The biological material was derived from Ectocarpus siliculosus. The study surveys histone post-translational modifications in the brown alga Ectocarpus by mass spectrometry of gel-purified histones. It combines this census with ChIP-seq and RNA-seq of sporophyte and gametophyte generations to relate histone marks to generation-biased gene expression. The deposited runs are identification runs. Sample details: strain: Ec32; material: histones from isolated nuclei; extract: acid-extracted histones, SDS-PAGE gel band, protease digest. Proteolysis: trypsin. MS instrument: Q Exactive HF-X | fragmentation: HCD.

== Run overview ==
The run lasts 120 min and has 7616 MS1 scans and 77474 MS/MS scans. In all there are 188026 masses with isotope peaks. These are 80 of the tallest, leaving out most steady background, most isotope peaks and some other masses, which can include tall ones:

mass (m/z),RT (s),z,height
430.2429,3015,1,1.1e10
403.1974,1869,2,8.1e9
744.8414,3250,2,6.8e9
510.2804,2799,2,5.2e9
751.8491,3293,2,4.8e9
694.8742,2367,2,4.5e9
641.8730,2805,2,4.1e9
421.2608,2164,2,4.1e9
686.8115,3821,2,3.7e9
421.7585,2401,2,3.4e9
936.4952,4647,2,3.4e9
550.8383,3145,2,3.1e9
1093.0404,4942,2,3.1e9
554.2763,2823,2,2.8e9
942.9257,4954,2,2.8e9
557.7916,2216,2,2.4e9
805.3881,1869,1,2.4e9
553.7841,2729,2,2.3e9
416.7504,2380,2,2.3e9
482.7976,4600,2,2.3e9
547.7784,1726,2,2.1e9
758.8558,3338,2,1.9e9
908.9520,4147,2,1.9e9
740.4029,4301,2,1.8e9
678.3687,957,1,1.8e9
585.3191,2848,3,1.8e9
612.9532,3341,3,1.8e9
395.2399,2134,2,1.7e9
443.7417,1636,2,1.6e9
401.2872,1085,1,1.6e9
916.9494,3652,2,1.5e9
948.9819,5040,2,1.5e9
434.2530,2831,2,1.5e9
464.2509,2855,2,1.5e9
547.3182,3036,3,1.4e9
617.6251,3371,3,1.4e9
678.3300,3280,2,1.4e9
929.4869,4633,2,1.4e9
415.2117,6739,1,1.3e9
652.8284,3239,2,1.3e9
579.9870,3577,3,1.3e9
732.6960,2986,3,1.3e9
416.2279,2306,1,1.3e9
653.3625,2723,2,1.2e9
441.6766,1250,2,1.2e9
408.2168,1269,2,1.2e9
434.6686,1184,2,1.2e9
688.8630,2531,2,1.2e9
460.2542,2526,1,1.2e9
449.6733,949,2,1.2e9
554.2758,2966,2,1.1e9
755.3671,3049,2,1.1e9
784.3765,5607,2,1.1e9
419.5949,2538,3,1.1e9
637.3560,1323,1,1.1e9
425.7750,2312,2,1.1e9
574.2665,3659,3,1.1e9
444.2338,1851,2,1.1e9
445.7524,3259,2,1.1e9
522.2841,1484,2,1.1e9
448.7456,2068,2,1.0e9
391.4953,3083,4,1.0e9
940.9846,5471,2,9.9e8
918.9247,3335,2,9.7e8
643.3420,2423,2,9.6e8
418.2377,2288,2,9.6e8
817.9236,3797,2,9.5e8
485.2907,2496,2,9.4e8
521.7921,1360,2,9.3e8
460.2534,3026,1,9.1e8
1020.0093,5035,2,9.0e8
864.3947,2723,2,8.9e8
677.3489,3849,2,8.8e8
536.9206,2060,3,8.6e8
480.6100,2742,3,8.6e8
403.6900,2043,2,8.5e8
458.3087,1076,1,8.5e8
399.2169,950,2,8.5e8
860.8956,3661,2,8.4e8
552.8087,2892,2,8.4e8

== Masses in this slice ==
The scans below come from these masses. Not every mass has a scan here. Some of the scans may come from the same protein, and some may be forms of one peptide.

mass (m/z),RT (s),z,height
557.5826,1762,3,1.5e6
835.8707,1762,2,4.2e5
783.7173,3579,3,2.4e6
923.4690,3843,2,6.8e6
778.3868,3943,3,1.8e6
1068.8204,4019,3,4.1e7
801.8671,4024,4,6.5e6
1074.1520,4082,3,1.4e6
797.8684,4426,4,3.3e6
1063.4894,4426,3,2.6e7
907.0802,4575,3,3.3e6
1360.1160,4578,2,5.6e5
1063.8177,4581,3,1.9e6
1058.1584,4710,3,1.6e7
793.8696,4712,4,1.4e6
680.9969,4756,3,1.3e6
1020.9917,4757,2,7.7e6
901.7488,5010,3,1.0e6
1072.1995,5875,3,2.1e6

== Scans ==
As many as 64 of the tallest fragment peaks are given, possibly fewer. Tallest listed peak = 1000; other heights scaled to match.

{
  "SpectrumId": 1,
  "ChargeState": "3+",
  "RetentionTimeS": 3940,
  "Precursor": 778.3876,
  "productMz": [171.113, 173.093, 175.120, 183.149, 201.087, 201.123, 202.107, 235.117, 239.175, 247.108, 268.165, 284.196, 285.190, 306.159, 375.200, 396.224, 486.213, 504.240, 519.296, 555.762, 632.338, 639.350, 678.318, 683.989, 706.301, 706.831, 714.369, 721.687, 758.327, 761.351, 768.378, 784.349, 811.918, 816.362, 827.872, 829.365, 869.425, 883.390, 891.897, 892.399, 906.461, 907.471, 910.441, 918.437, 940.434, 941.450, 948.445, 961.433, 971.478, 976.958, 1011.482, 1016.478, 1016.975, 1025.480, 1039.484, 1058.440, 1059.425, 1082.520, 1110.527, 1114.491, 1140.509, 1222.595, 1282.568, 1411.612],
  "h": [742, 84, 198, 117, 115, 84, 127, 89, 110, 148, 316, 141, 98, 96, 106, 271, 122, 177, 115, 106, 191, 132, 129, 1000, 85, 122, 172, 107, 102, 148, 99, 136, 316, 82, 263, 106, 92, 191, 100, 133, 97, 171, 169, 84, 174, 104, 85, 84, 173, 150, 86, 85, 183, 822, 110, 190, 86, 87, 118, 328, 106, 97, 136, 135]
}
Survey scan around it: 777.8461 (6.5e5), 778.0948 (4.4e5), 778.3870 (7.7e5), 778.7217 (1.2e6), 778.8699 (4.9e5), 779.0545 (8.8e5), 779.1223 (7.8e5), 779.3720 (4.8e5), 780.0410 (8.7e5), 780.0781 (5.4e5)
Ions assigned:
- y_3, 375.200
- y_4, 504.240
- y_5, 632.338
- y_7, 910.441
- y_8, 1039.484
- y_9, 1110.527
- y_9++, 555.762
- y_11, 1282.568
- y_12, 1411.612
- y_12++, 706.301
- y_14++, 784.349
- y_15++, 827.872
- y_16++, 891.897
- y_17++, 948.445
- y_18++, 976.958
- y_19++, 1025.480
- y_19+++, 683.989
- y_20+++, 721.687
- b_2, 171.113
- b_3, 284.196
- y_16-NH3++, 883.390
- y_19-H2O++, 1016.478
- y_19-NH3++, 1016.975
- b_18-H2O++, 906.461
- b_19-NH3++, 971.478
- AE-CO internal, 173.093
- AE internal, 201.087
- LPG internal, 268.165
- PGLQ internal, 396.224
- y_16++ isotope, 892.399
Leading candidate: VALPGLQSGVEGDAEMFKENNK
How sure: very high, 99%

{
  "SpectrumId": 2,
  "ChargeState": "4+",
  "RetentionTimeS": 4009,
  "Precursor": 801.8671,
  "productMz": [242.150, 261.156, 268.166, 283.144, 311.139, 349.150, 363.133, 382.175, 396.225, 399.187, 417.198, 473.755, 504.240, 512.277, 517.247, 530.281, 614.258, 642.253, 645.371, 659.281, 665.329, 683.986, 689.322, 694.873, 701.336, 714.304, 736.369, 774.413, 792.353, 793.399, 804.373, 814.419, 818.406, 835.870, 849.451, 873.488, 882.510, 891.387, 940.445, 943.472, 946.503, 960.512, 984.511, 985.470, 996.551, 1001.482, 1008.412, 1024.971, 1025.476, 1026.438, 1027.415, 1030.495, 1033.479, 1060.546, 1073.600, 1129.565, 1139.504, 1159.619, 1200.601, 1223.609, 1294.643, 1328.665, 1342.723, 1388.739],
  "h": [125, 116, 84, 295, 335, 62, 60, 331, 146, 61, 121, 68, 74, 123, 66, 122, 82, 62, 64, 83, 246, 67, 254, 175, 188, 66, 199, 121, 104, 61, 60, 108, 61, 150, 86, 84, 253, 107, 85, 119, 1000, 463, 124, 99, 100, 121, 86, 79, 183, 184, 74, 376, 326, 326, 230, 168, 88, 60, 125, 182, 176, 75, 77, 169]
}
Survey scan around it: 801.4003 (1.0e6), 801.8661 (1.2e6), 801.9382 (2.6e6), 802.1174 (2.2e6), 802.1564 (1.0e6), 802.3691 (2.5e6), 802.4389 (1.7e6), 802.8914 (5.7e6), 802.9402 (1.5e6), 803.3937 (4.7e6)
Ions assigned:
- y_2, 261.156
- y_4, 504.240
- y_12++, 714.304
- y_14++, 792.353
- y_15++, 835.870
- y_19++, 1033.479
- y_19+++, 689.322
- b_12, 1139.504
- y_16-NH3++, 891.387
- y_19-CH4SO++, 1001.482
- y_19-NH3++, 1024.971
- b_11-H2O, 1008.412
- y_19-NH3++ isotope, 1025.476
Leading candidate: GGSTGYDM[+15.9949]AVALPGLQSGVEGDAEM[+15.9949]FKENNK
How sure: low, 60%
Further peaks fit a co-eluting peptide: TISDLISVELRDNK (2+), giving b_4 417.198, b_5 530.281, y_5 645.371, y_6 774.413, y_8 960.512, y_9 1073.600, b_12 1342.723, y_12 1388.739

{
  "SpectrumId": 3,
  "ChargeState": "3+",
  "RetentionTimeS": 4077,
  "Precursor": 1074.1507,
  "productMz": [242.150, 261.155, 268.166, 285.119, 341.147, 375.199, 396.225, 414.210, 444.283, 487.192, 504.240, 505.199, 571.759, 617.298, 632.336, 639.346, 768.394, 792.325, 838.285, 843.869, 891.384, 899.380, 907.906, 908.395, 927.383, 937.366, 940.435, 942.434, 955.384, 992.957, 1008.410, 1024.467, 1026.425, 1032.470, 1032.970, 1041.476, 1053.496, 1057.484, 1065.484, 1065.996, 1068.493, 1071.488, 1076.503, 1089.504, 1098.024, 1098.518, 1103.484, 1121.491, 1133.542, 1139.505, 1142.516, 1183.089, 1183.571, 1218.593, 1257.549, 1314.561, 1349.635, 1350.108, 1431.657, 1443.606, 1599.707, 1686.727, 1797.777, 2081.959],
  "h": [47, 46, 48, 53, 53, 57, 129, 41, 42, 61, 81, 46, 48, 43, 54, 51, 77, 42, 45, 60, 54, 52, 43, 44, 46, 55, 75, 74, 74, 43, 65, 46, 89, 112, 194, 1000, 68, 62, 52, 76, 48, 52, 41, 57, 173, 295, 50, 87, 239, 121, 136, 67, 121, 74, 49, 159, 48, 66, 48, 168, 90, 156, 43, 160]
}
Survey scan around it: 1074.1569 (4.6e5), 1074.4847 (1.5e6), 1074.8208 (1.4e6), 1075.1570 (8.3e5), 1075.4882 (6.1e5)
Compared with scan 1, this peptide measures about 887.29 Da heavier. Recurring here: scan 1's y_3, y_4 and y_5.
Ions assigned:
- y_2, 261.155
- y_3, 375.199
- y_4, 504.240
- y_5, 632.336
- y_7, 942.434
- y_8, 1071.488
- y_9, 1142.516
- y_9++, 571.759
- y_10, 1257.549
- y_11, 1314.561
- y_12, 1443.606
- y_14, 1599.707
- y_15, 1686.727
- y_15++, 843.869
- y_16++, 907.906
- y_18++, 992.957
- y_19, 2081.959
- y_19++, 1041.476
- y_20++, 1098.024
- y_21++, 1133.542
- y_22++, 1183.089
- y_23++, 1218.593
- y_25++, 1349.635
- b_10, 955.384
- b_11, 1026.425
- b_12, 1139.505
- y_16-NH3, 1797.777
- y_16-NH3++, 899.380
- y_19-H2O++, 1032.470
- y_19-NH3++, 1032.970
- y_20-NH3++, 1089.504
- b_4-H2O, 285.119
- b_6-H2O, 505.199
- b_10-CH4SO, 891.384
- b_10-H2O, 937.366
- b_11-H2O, 1008.410
- b_12-H2O, 1121.491
- b_27-H2O++, 1350.108
- a_10, 927.383
- parent-NH3+++, 1068.493
- LQ internal, 242.150
- LPG internal, 268.166
- PGLQ internal, 396.225
- y_20++ isotope, 1098.518
Leading candidate: GGSTGYDM[+15.9949]AVALPGLQSGVEGDAEM[+31.9898]FKENNK
How sure: high, 90%

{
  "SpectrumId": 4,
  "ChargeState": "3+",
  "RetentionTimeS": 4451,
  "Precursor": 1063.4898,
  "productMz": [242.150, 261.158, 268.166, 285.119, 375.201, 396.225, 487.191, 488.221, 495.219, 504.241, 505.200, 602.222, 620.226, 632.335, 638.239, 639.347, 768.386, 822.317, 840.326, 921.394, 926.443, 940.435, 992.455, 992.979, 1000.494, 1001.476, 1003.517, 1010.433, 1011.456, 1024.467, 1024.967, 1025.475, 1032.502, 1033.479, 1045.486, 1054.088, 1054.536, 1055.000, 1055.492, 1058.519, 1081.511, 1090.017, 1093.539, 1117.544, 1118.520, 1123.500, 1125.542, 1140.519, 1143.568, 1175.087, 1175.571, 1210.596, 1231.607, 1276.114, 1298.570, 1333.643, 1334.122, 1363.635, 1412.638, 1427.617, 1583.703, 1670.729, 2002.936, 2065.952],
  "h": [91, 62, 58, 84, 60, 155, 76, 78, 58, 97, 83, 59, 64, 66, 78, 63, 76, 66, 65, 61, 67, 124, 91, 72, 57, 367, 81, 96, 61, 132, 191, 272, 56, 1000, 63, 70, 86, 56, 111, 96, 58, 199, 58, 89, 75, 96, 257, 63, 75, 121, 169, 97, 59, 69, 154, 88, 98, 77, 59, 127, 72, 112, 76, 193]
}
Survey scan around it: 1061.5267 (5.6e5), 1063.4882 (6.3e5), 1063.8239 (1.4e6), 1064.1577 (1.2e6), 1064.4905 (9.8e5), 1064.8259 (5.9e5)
Compared with scan 3, this peptide measures about 31.98 Da lighter. Recurring here: scan 3's y_2, y_3, y_4 and y_5. Moved by the same mass, divided by the ion's charge: scan 3's y_25++ to 1333.643.
Ions assigned:
- y_2, 261.158
- y_3, 375.201
- y_4, 504.241
- y_5, 632.335
- y_7, 926.443
- y_8, 1055.492
- y_11, 1298.570
- y_12, 1427.617
- y_14, 1583.703
- y_15, 1670.729
- y_19, 2065.952
- y_19++, 1033.479
- y_20++, 1090.017
- y_21++, 1125.542
- y_22++, 1175.087
- y_23++, 1210.596
- y_24++, 1276.114
- y_25++, 1333.643
- y_29+++, 1025.475
- b_7, 638.239
- b_9, 840.326
- b_11, 1010.433
- b_12, 1123.500
- y_19-CH4SO++, 1001.476
- y_19-H2O++, 1024.467
- y_19-NH3++, 1024.967
- y_20-NH3++, 1081.511
- y_21-CH4SO++, 1093.539
- b_4-H2O, 285.119
- b_6-H2O, 505.200
- b_7-H2O, 620.226
- b_9-H2O, 822.317
- b_10-H2O, 921.394
- b_27-H2O++, 1334.122
- LQ internal, 242.150
- LPG internal, 268.166
- PGLQ internal, 396.225
Leading candidate: GGSTGYDMAVALPGLQSGVEGDAEM[+15.9949]FKENNK
How sure: very high, 99%

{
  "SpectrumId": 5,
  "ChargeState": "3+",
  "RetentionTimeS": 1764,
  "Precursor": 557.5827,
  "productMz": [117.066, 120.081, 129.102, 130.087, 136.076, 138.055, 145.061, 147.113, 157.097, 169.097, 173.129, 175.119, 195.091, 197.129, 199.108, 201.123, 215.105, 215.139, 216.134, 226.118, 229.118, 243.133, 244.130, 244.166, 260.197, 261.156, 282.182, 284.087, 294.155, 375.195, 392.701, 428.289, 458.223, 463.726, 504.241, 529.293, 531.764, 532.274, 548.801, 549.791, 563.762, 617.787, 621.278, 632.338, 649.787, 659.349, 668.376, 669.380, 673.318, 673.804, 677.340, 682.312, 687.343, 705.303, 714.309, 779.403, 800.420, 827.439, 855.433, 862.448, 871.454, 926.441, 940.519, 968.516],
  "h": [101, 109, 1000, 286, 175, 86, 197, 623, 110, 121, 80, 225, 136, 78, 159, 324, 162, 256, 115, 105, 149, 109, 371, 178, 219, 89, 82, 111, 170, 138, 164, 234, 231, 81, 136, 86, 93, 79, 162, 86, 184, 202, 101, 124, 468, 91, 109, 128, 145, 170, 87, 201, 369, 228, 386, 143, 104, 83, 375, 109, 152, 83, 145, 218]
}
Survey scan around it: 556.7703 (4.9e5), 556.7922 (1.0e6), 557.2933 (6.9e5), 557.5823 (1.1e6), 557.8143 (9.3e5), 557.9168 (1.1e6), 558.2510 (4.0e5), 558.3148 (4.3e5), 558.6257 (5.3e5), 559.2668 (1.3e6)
Compared with scan 4, the neutral mass is about 1517.72 Da lighter. Shared peaks include scan 4's y_2, y_3, y_4, y_5 and y_7.
Ions assigned:
- y_1, 147.113
- y_2, 261.156
- y_3, 375.195
- y_4, 504.241
- y_5, 632.338
- y_6, 779.403
- y_7, 926.441
- y_7++, 463.726
- y_9++, 563.762
- y_10++, 621.278
- y_11++, 649.787
- y_12++, 714.309
- b_2, 145.061
- b_3, 244.130
- y_1-H2O, 129.102
- y_1-NH3, 130.087
- y_7-CH4SO, 862.448
- y_9-CH4SO++, 531.764
- y_11-CH4SO++, 617.787
- y_12-CH4SO++, 682.312
- y_12-H2O++, 705.303
- b_3-H2O, 226.118
- a_2, 117.066
- a_3, 216.134
- Imm-F, 120.081
Leading candidate: SGVEGDAEM[+15.9949]FKENNK
How sure: very high, 99%

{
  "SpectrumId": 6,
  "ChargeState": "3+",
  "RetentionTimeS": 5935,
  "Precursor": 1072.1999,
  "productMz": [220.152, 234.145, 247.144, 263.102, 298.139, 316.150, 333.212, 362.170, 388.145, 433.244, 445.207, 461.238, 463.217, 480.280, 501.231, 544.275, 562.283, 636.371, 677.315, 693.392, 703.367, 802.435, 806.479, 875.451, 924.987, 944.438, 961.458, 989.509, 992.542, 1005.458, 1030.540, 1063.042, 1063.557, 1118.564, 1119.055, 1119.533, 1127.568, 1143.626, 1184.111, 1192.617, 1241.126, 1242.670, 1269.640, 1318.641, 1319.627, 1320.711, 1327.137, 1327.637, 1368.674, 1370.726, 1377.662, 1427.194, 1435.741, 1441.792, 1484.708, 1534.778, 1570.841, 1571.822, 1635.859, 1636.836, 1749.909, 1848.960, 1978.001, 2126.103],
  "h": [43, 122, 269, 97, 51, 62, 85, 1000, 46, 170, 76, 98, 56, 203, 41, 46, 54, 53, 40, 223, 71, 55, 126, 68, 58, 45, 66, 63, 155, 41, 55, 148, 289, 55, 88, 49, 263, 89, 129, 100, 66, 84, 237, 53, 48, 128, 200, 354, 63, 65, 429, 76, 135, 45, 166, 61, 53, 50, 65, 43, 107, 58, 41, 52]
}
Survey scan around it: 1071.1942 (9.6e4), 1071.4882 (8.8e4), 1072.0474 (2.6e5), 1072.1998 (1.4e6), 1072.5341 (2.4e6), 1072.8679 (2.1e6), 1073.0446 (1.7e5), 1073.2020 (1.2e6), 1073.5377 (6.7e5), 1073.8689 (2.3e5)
Ions assigned:
- y_2, 234.145
- y_3, 333.212
- y_4, 480.280
- y_6, 636.371
- y_7, 693.392
- y_8, 806.479
- y_10, 992.542
- y_12, 1192.617
- y_13, 1320.711
- y_14, 1435.741
- y_16, 1635.859
- y_17, 1749.909
- y_17++, 875.451
- y_18, 1848.960
- y_18++, 924.987
- y_19, 1978.001
- y_19++, 989.509
- y_20++, 1063.042
- y_21++, 1127.568
- y_22++, 1184.111
- y_23++, 1241.126
- y_24++, 1269.640
- y_25++, 1327.137
- y_26++, 1377.662
- y_27++, 1427.194
- y_28++, 1484.708
- b_2, 247.144
- b_3, 362.170
- b_4, 461.238
- b_5, 562.283
- b_6, 677.315
- b_9, 961.458
- y_21-H2O++, 1118.564
- y_21-NH3++, 1119.055
- y_26-H2O++, 1368.674
- b_5-H2O, 544.275
- b_9-NH3, 944.438
- a_4, 433.244
- FD internal, 263.102
- DVT-H2O internal, 298.139
- DVT internal, 316.150
- TDGN internal, 388.145
- FDVT internal, 463.217
- y_25++ isotope, 1327.637
Leading candidate: VFDVTDGNIEFEVNTVDKEAGEIGGVFVSK
How sure: very high, 99%

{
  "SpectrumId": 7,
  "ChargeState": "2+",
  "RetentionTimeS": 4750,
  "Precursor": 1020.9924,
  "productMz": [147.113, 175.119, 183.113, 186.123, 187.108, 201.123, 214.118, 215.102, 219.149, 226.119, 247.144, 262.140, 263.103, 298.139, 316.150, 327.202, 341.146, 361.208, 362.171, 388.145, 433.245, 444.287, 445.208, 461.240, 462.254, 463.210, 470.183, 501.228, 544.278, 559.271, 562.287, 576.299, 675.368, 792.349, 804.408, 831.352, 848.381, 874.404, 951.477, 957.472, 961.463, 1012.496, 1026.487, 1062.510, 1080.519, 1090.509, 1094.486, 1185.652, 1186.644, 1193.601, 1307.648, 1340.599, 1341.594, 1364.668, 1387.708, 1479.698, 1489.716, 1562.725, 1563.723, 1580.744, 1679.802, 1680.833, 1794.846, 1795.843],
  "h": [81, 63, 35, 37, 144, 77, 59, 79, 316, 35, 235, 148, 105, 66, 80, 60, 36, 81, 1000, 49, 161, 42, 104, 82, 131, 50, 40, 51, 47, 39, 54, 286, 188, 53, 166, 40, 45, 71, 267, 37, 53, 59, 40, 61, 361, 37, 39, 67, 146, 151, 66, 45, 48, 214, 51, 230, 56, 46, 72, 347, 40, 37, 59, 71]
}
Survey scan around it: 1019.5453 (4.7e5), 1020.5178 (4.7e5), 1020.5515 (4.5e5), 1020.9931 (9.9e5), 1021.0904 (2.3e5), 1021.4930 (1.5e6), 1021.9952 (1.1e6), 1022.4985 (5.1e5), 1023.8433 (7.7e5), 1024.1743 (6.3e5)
Compared with scan 6, the neutral mass is about 1173.61 Da lighter. Recurring here: that scan's b_2, b_3, b_4, b_5 and b_9. Shifted by that mass: scan 6's y_14 to 262.140 (y_2 here), y_16 to 462.254 (y_4 here), y_17 to 576.299 (y_5 here), y_18 to 675.368 (y_6 here), y_19 to 804.408 (y_7 here).
Ions assigned:
- y_1, 147.113
- y_2, 262.140
- y_3, 361.208
- y_4, 462.254
- y_5, 576.299
- y_6, 675.368
- y_7, 804.408
- y_8, 951.477
- y_9, 1080.519
- y_10, 1193.601
- y_11, 1307.648
- y_12, 1364.668
- y_13, 1479.698
- y_14, 1580.744
- y_15, 1679.802
- y_16, 1794.846
- b_2, 247.144
- b_3, 362.171
- b_4, 461.240
- b_5, 562.287
- b_8, 848.381
- b_9, 961.463
- b_10, 1090.509
- y_5-NH3, 559.271
- y_9-H2O, 1062.510
- y_14-NH3, 1563.723
- b_5-H2O, 544.278
- b_8-NH3, 831.352
- a_2, 219.149
- a_4, 433.245
- VT-H2O internal, 183.113
- VN-CO internal, 186.123
- DV-CO internal, 187.108
- VT internal, 201.123
- VN internal, 214.118
- DV internal, 215.102
- FD internal, 263.103
- DVT-H2O internal, 298.139
- DVT internal, 316.150
- TDGN internal, 388.145
- y_16 isotope, 1795.843
Leading candidate: VFDVTDGNIEFEVNTVDK
How sure: very high, 99%

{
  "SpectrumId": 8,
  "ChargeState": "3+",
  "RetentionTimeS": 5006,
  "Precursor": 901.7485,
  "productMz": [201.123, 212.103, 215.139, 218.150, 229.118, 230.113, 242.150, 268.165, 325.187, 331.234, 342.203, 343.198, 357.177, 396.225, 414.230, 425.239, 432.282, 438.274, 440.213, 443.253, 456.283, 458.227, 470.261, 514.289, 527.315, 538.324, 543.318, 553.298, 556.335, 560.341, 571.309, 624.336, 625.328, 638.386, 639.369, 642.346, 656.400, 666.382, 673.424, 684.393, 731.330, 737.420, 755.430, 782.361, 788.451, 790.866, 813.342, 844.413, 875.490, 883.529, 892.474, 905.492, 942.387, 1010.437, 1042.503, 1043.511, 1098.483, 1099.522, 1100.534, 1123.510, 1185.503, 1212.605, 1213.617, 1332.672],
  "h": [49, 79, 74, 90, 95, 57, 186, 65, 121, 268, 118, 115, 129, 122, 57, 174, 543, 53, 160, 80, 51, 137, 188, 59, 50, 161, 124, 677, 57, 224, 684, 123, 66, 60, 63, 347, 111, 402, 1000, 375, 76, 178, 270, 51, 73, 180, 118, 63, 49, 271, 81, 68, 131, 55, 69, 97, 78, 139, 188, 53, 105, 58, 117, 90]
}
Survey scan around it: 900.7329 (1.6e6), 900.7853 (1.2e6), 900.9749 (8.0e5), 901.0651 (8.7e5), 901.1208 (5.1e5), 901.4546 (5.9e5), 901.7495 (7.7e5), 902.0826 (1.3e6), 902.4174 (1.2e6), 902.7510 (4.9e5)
Against scan 4, this peptide measures about 485.22 Da lighter. Recurring here: scan 4's b_11 and b_12. Moved by the same mass, divided by the ion's charge: scan 4's y_11 to 813.342 (y_7 here), y_12 to 942.387 (y_8 here), y_14 to 1098.483 (y_10 here), y_15 to 1185.503 (y_11 here), y_19++ to 790.866 (y_15++ here).
Ions assigned:
- y_7, 813.342
- y_8, 942.387
- y_10, 1098.483
- y_11, 1185.503
- y_15++, 790.866
- b_11, 1010.437
- b_12, 1123.510
- y_15-NH3++, 782.361
Leading candidate: GGSTGYDMAVALPGLQSGVEGDAEM[+15.9949]FK
How sure: low, 60%

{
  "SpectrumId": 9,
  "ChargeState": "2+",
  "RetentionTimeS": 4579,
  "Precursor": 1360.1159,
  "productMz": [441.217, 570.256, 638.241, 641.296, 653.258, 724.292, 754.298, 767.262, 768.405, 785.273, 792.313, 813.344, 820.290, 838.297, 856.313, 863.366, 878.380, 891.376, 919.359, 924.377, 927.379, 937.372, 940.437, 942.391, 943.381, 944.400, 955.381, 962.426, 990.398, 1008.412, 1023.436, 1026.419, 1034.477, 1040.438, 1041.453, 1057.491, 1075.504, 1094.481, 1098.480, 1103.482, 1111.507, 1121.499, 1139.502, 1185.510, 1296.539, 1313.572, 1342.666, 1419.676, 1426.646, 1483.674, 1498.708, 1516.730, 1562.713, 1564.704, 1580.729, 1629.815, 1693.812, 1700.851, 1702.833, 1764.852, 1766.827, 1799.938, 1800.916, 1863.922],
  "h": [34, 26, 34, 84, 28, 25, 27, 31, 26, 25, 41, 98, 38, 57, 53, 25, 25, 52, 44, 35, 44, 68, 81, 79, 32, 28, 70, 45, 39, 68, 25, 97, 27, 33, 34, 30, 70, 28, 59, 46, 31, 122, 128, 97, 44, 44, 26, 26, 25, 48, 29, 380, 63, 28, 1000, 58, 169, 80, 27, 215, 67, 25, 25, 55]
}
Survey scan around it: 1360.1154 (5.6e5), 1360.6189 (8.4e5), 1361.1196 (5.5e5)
Compared with scan 3, the neutral mass is about 501.21 Da lighter. Recurring here: scan 3's b_10, b_11 and b_12. Shifted by that mass: scan 3's y_7 to 441.217 (y_3 here), y_9 to 641.296 (y_5 here), y_11 to 813.344 (y_7 here), y_12 to 942.391 (y_8 here), y_14 to 1098.480 (y_10 here).
Ions assigned:
- y_3, 441.217
- y_4, 570.256
- y_5, 641.296
- y_7, 813.344
- y_8, 942.391
- y_9, 1041.453
- y_10, 1098.480
- y_11, 1185.510
- y_12, 1313.572
- y_13, 1426.646
- y_14, 1483.674
- y_15, 1580.729
- y_16, 1693.812
- y_17, 1764.852
- y_18, 1863.922
- b_7, 638.241
- b_8, 785.273
- b_9, 856.313
- b_10, 955.381
- b_11, 1026.419
- b_12, 1139.502
- y_8-H2O, 924.377
- y_9-H2O, 1023.436
- y_10-CH4SO, 1034.477
- y_12-NH3, 1296.539
- y_14-CH4SO, 1419.676
- y_15-CH4SO, 1516.730
- y_15-H2O, 1562.713
- y_16-CH4SO, 1629.815
- y_17-CH4SO, 1700.851
- b_8-H2O, 767.262
- b_9-CH4SO, 792.313
- b_9-H2O, 838.297
- b_10-H2O, 937.372
- b_11-CH4SO, 962.426
- b_11-H2O, 1008.412
- b_12-CH4SO, 1075.504
- b_12-H2O, 1121.499
- b_15-CH4SO, 1342.666
- a_12, 1111.507
Leading candidate: GGSTGYDM[+15.9949]AVALPGLQSGVEGDAEM[+15.9949]FK
How sure: very high, 99%

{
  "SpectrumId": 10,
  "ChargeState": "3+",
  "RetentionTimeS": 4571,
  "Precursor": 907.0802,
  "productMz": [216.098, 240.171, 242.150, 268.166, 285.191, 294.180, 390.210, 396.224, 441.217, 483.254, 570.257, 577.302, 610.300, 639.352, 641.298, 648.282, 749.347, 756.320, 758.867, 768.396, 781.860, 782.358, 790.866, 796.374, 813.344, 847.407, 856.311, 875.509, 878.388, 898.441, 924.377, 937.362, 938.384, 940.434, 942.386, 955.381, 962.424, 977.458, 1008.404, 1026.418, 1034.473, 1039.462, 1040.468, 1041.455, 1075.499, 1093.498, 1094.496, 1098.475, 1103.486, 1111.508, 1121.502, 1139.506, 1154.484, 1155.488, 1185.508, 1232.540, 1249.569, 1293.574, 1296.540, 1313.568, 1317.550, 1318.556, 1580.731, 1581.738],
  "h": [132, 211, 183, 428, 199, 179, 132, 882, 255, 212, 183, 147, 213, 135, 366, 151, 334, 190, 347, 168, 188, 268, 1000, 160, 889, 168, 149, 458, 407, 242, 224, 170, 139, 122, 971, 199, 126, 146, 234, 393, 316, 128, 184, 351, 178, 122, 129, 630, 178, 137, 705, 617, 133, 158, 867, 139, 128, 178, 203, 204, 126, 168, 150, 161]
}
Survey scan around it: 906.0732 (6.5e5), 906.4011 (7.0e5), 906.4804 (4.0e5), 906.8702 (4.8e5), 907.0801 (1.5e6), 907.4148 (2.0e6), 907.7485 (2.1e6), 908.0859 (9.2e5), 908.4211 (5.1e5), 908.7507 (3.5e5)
Same neutral mass as scan 9, at another charge and at about the same time. Recurring here: that scan's y_5, y_7, y_8, y_9, y_10, y_11, y_12 and y_15.
Ions assigned:
- y_2, 294.180
- y_3, 441.217
- y_4, 570.257
- y_5, 641.298
- y_6, 756.320
- y_7, 813.344
- y_8, 942.386
- y_9, 1041.455
- y_10, 1098.475
- y_11, 1185.508
- y_12, 1313.568
- y_15, 1580.731
- y_15++, 790.866
- y_16++, 847.407
- b_9, 856.311
- b_10, 955.381
- b_11, 1026.418
- b_12, 1139.506
- b_14, 1293.574
- y_7-CH4SO, 749.347
- y_8-CH4SO, 878.388
- y_8-H2O, 924.377
- y_9-CH4SO, 977.458
- y_10-CH4SO, 1034.473
- y_12-CH4SO, 1249.569
- y_12-NH3, 1296.540
- y_12-H2O++, 648.282
- y_15-CH4SO++, 758.867
- y_15-H2O++, 781.860
- y_15-NH3++, 782.358
- b_10-H2O, 937.362
- b_11-CH4SO, 962.424
- b_11-H2O, 1008.404
- b_12-CH4SO, 1075.499
- b_12-H2O, 1121.502
- a_12, 1111.508
- QS internal, 216.098
- LQ internal, 242.150
- LPG internal, 268.166
- PGLQ internal, 396.224
- PGLQS internal, 483.254
- y_15 isotope, 1581.738
Leading candidate: GGSTGYDM[+15.9949]AVALPGLQSGVEGDAEM[+15.9949]FK
How sure: very high, 99%

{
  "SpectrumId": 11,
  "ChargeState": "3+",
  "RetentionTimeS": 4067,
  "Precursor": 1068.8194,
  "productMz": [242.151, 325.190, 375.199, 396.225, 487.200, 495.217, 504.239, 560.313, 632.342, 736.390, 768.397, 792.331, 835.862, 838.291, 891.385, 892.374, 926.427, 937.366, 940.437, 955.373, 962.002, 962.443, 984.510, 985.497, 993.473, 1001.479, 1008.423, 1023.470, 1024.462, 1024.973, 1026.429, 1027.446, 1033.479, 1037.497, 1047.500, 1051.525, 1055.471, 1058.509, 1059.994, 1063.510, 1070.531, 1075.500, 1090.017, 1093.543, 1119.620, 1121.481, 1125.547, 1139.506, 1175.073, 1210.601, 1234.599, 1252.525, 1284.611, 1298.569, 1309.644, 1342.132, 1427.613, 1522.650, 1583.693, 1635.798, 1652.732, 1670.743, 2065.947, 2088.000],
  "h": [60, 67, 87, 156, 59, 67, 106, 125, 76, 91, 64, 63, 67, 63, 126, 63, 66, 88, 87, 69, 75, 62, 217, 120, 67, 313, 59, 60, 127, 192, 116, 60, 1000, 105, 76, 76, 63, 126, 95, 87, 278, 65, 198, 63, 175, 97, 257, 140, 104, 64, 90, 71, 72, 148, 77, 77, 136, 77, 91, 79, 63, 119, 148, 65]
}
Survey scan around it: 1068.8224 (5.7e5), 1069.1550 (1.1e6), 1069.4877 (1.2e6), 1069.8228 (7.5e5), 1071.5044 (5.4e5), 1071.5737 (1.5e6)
Compared with scan 4, this peptide measures about 15.99 Da heavier. Recurring here: that scan's y_14, y_15, y_19, y_19++, y_20++, y_21++, y_22++ and y_23++. Moved by the same mass: scan 4's b_11 to 1026.429, b_12 to 1139.506.
Ions assigned:
- y_3, 375.199
- y_4, 504.239
- y_5, 632.342
- y_7, 926.427
- y_8, 1055.471
- y_11, 1298.569
- y_12, 1427.613
- y_14, 1583.693
- y_15, 1670.743
- y_15++, 835.862
- y_19, 2065.947
- y_19++, 1033.479
- y_20++, 1090.017
- y_21++, 1125.547
- y_22++, 1175.073
- y_23++, 1210.601
- b_10, 955.373
- b_11, 1026.429
- b_12, 1139.506
- y_15-H2O, 1652.732
- y_16-NH3++, 891.385
- y_19-CH4SO++, 1001.479
- y_19-H2O++, 1024.462
- y_19-NH3++, 1024.973
- y_21-CH4SO++, 1093.543
- b_9-H2O, 838.291
- b_10-H2O, 937.366
- b_11-H2O, 1008.423
- b_12-CH4SO, 1075.500
- b_12-H2O, 1121.481
- LQ internal, 242.151
- PGLQ internal, 396.225
Leading candidate: GGSTGYDM[+15.9949]AVALPGLQSGVEGDAEM[+15.9949]FKENNK
How sure: high, 90%

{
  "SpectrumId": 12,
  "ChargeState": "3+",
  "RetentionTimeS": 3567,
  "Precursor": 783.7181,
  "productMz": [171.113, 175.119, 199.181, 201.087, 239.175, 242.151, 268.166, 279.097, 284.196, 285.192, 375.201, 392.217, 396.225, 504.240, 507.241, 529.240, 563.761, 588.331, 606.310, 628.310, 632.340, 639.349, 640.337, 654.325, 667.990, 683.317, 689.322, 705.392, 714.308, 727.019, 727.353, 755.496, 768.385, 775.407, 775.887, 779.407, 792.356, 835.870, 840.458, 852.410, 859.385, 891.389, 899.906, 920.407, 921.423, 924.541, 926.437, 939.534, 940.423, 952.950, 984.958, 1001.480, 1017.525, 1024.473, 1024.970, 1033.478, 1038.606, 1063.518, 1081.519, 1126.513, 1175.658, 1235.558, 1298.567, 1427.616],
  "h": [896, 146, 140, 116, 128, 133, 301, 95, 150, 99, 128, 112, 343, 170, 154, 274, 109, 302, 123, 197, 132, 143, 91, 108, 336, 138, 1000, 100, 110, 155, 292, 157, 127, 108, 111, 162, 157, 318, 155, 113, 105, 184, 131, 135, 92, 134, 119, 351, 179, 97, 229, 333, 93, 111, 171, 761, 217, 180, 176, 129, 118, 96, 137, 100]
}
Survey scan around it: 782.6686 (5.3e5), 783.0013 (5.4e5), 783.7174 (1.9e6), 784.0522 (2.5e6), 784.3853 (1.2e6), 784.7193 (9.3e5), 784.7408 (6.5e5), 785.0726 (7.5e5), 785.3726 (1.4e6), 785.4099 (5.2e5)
Relative to scan 1, the neutral mass is about 15.99 Da heavier. Recurring here: scan 1's b_2, b_3, y_3, y_4 and y_5. Moved by the same mass, divided by the ion's charge: that scan's y_7 to 926.437, y_9 to 1126.513, y_9++ to 563.761, y_11 to 1298.567, y_12 to 1427.616.
Ions assigned:
- y_3, 375.201
- y_4, 504.240
- y_5, 632.340
- y_6, 779.407
- y_7, 926.437
- y_9, 1126.513
- y_9++, 563.761
- y_11, 1298.567
- y_12, 1427.616
- y_12++, 714.308
- y_14++, 792.356
- y_15++, 835.870
- y_16++, 899.906
- y_18++, 984.958
- y_19++, 1033.478
- y_19+++, 689.322
- y_20+++, 727.019
- b_2, 171.113
- b_3, 284.196
- y_16-NH3++, 891.389
- y_18-CH4SO++, 952.950
- y_19-CH4SO++, 1001.480
- y_19-H2O++, 1024.473
- y_19-NH3++, 1024.970
- y_20-NH3++, 1081.519
- LPG internal, 268.166
- PGLQ internal, 396.225
- y_20+++ isotope, 727.353
Leading candidate: VALPGLQSGVEGDAEM[+15.9949]FKENNK
How sure: very high, 99%

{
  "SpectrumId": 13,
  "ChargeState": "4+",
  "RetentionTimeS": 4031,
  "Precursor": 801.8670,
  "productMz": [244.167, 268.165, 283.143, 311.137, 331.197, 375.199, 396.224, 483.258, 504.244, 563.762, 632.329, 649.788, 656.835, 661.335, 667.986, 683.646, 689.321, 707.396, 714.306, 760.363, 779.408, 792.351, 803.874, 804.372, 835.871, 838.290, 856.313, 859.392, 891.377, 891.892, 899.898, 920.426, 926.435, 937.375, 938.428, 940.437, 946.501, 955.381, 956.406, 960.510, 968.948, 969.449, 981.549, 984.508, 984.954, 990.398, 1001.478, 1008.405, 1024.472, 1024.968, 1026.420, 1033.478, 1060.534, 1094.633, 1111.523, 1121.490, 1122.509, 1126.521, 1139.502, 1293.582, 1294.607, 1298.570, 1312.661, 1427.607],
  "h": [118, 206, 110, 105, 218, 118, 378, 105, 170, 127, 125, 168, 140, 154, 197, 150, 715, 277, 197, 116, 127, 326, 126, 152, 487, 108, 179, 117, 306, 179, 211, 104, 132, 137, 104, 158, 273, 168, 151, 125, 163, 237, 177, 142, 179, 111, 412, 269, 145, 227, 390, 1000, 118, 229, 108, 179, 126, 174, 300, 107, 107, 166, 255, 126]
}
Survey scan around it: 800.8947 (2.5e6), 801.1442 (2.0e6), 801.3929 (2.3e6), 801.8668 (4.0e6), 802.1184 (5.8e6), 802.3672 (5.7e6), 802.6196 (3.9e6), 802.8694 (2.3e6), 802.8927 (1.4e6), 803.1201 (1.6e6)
The same neutral mass as scan 11, at another charge. The peaks in common include scan 11's y_3, y_4, y_5, y_7, y_11, y_12, y_15++ and y_19++.
Ions assigned:
- y_3, 375.199
- y_4, 504.244
- y_5, 632.329
- y_6, 779.408
- y_7, 926.435
- y_9, 1126.521
- y_9++, 563.762
- y_11, 1298.570
- y_11++, 649.788
- y_12, 1427.607
- y_12++, 714.306
- y_14++, 792.351
- y_15++, 835.871
- y_16++, 899.898
- y_18++, 984.954
- y_19++, 1033.478
- y_19+++, 689.321
- b_9, 856.313
- b_10, 955.381
- b_11, 1026.420
- b_12, 1139.502
- b_14, 1293.582
- y_15-CH4SO++, 803.874
- y_16-NH3++, 891.377
- y_19-CH4SO++, 1001.478
- y_19-H2O++, 1024.472
- y_19-NH3++, 1024.968
- b_10-H2O, 937.375
- b_11-H2O, 1008.405
- b_12-H2O, 1121.490
- LPG internal, 268.165
- PGLQ internal, 396.224
- PGLQS internal, 483.258
- y_15-CH4SO++ isotope, 804.372
Leading candidate: GGSTGYDM[+15.9949]AVALPGLQSGVEGDAEM[+15.9949]FKENNK
How sure: very high, 99%

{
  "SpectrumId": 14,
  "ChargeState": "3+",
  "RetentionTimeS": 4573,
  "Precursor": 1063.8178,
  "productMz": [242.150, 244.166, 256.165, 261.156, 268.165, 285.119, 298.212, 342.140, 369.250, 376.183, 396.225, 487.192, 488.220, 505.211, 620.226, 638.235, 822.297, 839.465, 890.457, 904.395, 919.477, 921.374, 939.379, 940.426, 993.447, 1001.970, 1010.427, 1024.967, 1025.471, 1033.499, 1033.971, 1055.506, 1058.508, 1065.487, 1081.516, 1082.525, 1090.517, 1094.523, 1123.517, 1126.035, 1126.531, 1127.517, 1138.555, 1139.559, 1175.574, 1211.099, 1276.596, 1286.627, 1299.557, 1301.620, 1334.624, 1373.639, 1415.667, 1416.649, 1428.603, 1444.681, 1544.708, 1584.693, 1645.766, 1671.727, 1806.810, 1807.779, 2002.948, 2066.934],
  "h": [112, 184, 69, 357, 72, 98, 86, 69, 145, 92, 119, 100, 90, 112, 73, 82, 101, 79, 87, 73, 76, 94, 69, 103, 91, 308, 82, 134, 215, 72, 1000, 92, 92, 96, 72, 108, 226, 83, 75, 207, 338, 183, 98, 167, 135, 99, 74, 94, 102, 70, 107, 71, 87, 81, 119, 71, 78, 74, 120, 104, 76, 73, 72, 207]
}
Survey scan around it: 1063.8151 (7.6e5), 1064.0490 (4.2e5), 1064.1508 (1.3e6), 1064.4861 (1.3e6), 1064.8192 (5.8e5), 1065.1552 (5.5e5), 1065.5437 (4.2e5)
Against scan 4, this peptide measures about 0.98 Da heavier. Recurring here: scan 4's b_7, b_11, b_12 and y_2. Shifted by that mass: that scan's y_3 to 376.183, y_11 to 1299.557, y_12 to 1428.603, y_14 to 1584.693, y_15 to 1671.727.
Ions assigned:
- y_2, 261.156
- y_3, 376.183
- y_9, 1127.517
- y_11, 1299.557
- y_12, 1428.603
- y_14, 1584.693
- y_15, 1671.727
- y_19, 2066.934
- y_19++, 1033.971
- y_20++, 1090.517
- y_21++, 1126.035
- y_22++, 1175.574
- y_23++, 1211.099
- y_24++, 1276.596
- y_26++, 1415.667
- b_7, 638.235
- b_10, 939.379
- b_11, 1010.427
- b_12, 1123.517
- y_19-CH4SO, 2002.948
- y_19-CH4SO++, 1001.970
- y_19-H2O++, 1024.967
- y_19-NH3++, 1025.471
- y_20-H2O++, 1081.516
- b_4-H2O, 285.119
- b_5-H2O, 342.140
- b_6-H2O, 505.211
- b_7-H2O, 620.226
- b_9-H2O, 822.297
- b_10-H2O, 921.374
- b_18-NH3, 1645.766
- b_27-NH3++, 1334.624
- LQ internal, 242.150
- LPG internal, 268.165
- PGLQ internal, 396.225
- y_21++ isotope, 1126.531
Leading candidate: GGSTGYDMAVALPGLQSGVEGDAEM[+15.9949]FKEN[+0.9840]NK
How sure: high, 85%
Lower-ranked matches: GGSTGYDMAVALPGLQSGVEGDAEM[+15.9949]FKENN[+0.9840]K (very low, 5%)

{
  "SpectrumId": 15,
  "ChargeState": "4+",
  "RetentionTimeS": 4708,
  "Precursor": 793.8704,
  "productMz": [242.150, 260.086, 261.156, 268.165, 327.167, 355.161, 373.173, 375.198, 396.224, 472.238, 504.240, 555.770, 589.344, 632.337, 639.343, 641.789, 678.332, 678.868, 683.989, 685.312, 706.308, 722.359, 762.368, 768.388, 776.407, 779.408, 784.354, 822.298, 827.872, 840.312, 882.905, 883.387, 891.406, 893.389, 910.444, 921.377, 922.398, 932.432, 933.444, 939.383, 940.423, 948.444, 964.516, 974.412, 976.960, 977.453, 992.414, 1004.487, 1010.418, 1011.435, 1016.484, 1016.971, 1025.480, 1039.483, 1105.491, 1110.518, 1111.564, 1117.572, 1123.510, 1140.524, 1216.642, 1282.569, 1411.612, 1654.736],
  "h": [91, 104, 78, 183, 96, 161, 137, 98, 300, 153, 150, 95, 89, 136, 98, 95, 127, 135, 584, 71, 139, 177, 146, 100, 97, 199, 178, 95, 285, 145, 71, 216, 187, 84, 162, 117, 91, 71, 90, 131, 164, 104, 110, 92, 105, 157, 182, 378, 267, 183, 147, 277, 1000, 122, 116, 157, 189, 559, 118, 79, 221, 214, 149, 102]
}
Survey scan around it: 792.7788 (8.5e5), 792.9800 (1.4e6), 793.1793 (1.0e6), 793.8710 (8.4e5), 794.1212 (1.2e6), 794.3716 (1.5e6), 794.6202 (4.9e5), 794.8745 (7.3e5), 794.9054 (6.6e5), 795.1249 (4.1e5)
Compared with scan 4, the neutral mass is about 16.00 Da lighter. Recurring here: that scan's b_9, b_11, b_12, y_2, y_3, y_4 and y_5. Shifted by that mass: that scan's y_7 to 910.444, y_8 to 1039.483, y_11 to 1282.569, y_12 to 1411.612, y_15 to 1654.736.
Ions assigned:
- y_2, 261.156
- y_3, 375.198
- y_4, 504.240
- y_5, 632.337
- y_6, 779.408
- y_7, 910.444
- y_8, 1039.483
- y_9, 1110.518
- y_9++, 555.770
- y_11, 1282.569
- y_11++, 641.789
- y_12, 1411.612
- y_12++, 706.308
- y_14++, 784.354
- y_15, 1654.736
- y_15++, 827.872
- y_17++, 948.444
- y_18++, 976.960
- y_19++, 1025.480
- y_19+++, 683.989
- b_9, 840.312
- b_10, 939.383
- b_11, 1010.418
- b_12, 1123.510
- y_6-NH3, 762.368
- y_16-H2O++, 882.905
- y_16-NH3++, 883.387
- y_19-H2O++, 1016.484
- y_19-NH3++, 1016.971
- b_9-H2O, 822.298
- b_10-H2O, 921.377
- b_11-H2O, 992.414
- b_12-H2O, 1105.491
- LQ internal, 242.150
- LPG internal, 268.165
- SGVE internal, 373.173
- PGLQ internal, 396.224
- y_18++ isotope, 977.453
Leading candidate: GGSTGYDMAVALPGLQSGVEGDAEMFKENNK
How sure: very high, 99%

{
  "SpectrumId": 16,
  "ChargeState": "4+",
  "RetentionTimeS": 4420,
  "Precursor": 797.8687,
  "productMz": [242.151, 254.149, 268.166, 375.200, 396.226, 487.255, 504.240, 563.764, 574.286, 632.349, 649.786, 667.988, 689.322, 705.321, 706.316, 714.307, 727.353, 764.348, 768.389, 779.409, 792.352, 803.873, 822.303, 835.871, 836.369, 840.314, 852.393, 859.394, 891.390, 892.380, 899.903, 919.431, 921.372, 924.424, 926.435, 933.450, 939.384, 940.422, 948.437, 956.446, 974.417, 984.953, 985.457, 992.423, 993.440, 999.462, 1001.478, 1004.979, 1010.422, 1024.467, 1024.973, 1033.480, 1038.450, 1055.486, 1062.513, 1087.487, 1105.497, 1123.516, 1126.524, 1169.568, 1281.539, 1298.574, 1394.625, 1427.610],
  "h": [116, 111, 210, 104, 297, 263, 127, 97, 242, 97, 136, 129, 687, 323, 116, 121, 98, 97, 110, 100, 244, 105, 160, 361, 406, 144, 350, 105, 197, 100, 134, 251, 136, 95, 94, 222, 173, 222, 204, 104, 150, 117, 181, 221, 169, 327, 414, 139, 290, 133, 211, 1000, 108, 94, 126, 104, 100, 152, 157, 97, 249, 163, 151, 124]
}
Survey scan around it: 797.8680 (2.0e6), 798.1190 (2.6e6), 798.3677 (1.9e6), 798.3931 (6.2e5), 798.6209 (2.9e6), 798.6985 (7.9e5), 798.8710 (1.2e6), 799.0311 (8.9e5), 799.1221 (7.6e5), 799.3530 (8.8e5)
The same neutral mass as scan 4, at another charge. The peaks in common include scan 4's b_12, y_3, y_4, y_7, y_8, y_11, y_12 and y_19++.
Ions assigned:
- y_3, 375.200
- y_4, 504.240
- y_6, 779.409
- y_7, 926.435
- y_8, 1055.486
- y_9, 1126.524
- y_9++, 563.764
- y_11, 1298.574
- y_11++, 649.786
- y_12, 1427.610
- y_12++, 714.307
- y_14++, 792.352
- y_15++, 835.871
- y_16++, 899.903
- y_17++, 956.446
- y_18++, 984.953
- y_19++, 1033.480
- y_19+++, 689.322
- b_9, 840.314
- b_10, 939.384
- b_11, 1010.422
- b_12, 1123.516
- y_8-NH3, 1038.450
- y_11-NH3, 1281.539
- y_15-CH4SO++, 803.873
- y_16-NH3++, 891.390
- y_19-CH4SO++, 1001.478
- y_19-H2O++, 1024.467
- y_19-NH3++, 1024.973
- b_9-H2O, 822.303
- b_10-H2O, 921.372
- b_11-H2O, 992.423
- b_12-H2O, 1105.497
- LQ internal, 242.151
- LPG internal, 268.166
- PGLQ internal, 396.226
- y_15++ isotope, 836.369
- y_18++ isotope, 985.457
Leading candidate: GGSTGYDMAVALPGLQSGVEGDAEM[+15.9949]FKENNK
How sure: very high, 99%

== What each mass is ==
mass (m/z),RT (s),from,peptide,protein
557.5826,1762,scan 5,SGVEGDAEM[+15.9949]FKENNK,PsbO
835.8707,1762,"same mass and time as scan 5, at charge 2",SGVEGDAEM[+15.9949]FKENNK,PsbO
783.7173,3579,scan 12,VALPGLQSGVEGDAEM[+15.9949]FKENNK,PsbO
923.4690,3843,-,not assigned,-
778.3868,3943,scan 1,VALPGLQSGVEGDAEMFKENNK,PsbO
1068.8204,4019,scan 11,GGSTGYDM[+15.9949]AVALPGLQSGVEGDAEM[+15.9949]FKENNK,PsbO
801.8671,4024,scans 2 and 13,GGSTGYDM[+15.9949]AVALPGLQSGVEGDAEM[+15.9949]FKENNK,PsbO
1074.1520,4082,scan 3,GGSTGYDM[+15.9949]AVALPGLQSGVEGDAEM[+31.9898]FKENNK,PsbO
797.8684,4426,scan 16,GGSTGYDMAVALPGLQSGVEGDAEM[+15.9949]FKENNK,PsbO
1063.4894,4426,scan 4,GGSTGYDMAVALPGLQSGVEGDAEM[+15.9949]FKENNK,PsbO
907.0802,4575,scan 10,GGSTGYDM[+15.9949]AVALPGLQSGVEGDAEM[+15.9949]FK,PsbO
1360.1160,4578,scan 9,GGSTGYDM[+15.9949]AVALPGLQSGVEGDAEM[+15.9949]FK,PsbO
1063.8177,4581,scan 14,GGSTGYDMAVALPGLQSGVEGDAEM[+15.9949]FKEN[+0.9840]NK (site uncertain),PsbO
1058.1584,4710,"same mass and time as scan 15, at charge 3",GGSTGYDMAVALPGLQSGVEGDAEMFKENNK,PsbO
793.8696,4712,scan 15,GGSTGYDMAVALPGLQSGVEGDAEMFKENNK,PsbO
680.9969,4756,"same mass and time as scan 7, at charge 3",VFDVTDGNIEFEVNTVDK,PsbO
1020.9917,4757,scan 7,VFDVTDGNIEFEVNTVDK,PsbO
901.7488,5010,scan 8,GGSTGYDMAVALPGLQSGVEGDAEM[+15.9949]FK (uncertain),"PsbO, if the peptide is right"
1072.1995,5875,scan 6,VFDVTDGNIEFEVNTVDKEAGEIGGVFVSK,PsbO

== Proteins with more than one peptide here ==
- Scans 1, 3, 4, 5, 6, 7, 9, 10, 11, 12, 13, 14, 15 and 16: 6 peptides of Manganese stabilising protein (PsbO, D8LG03). These scans cover residues 239-299 of its 325 residues. Scans 2 and 8 may belong here too.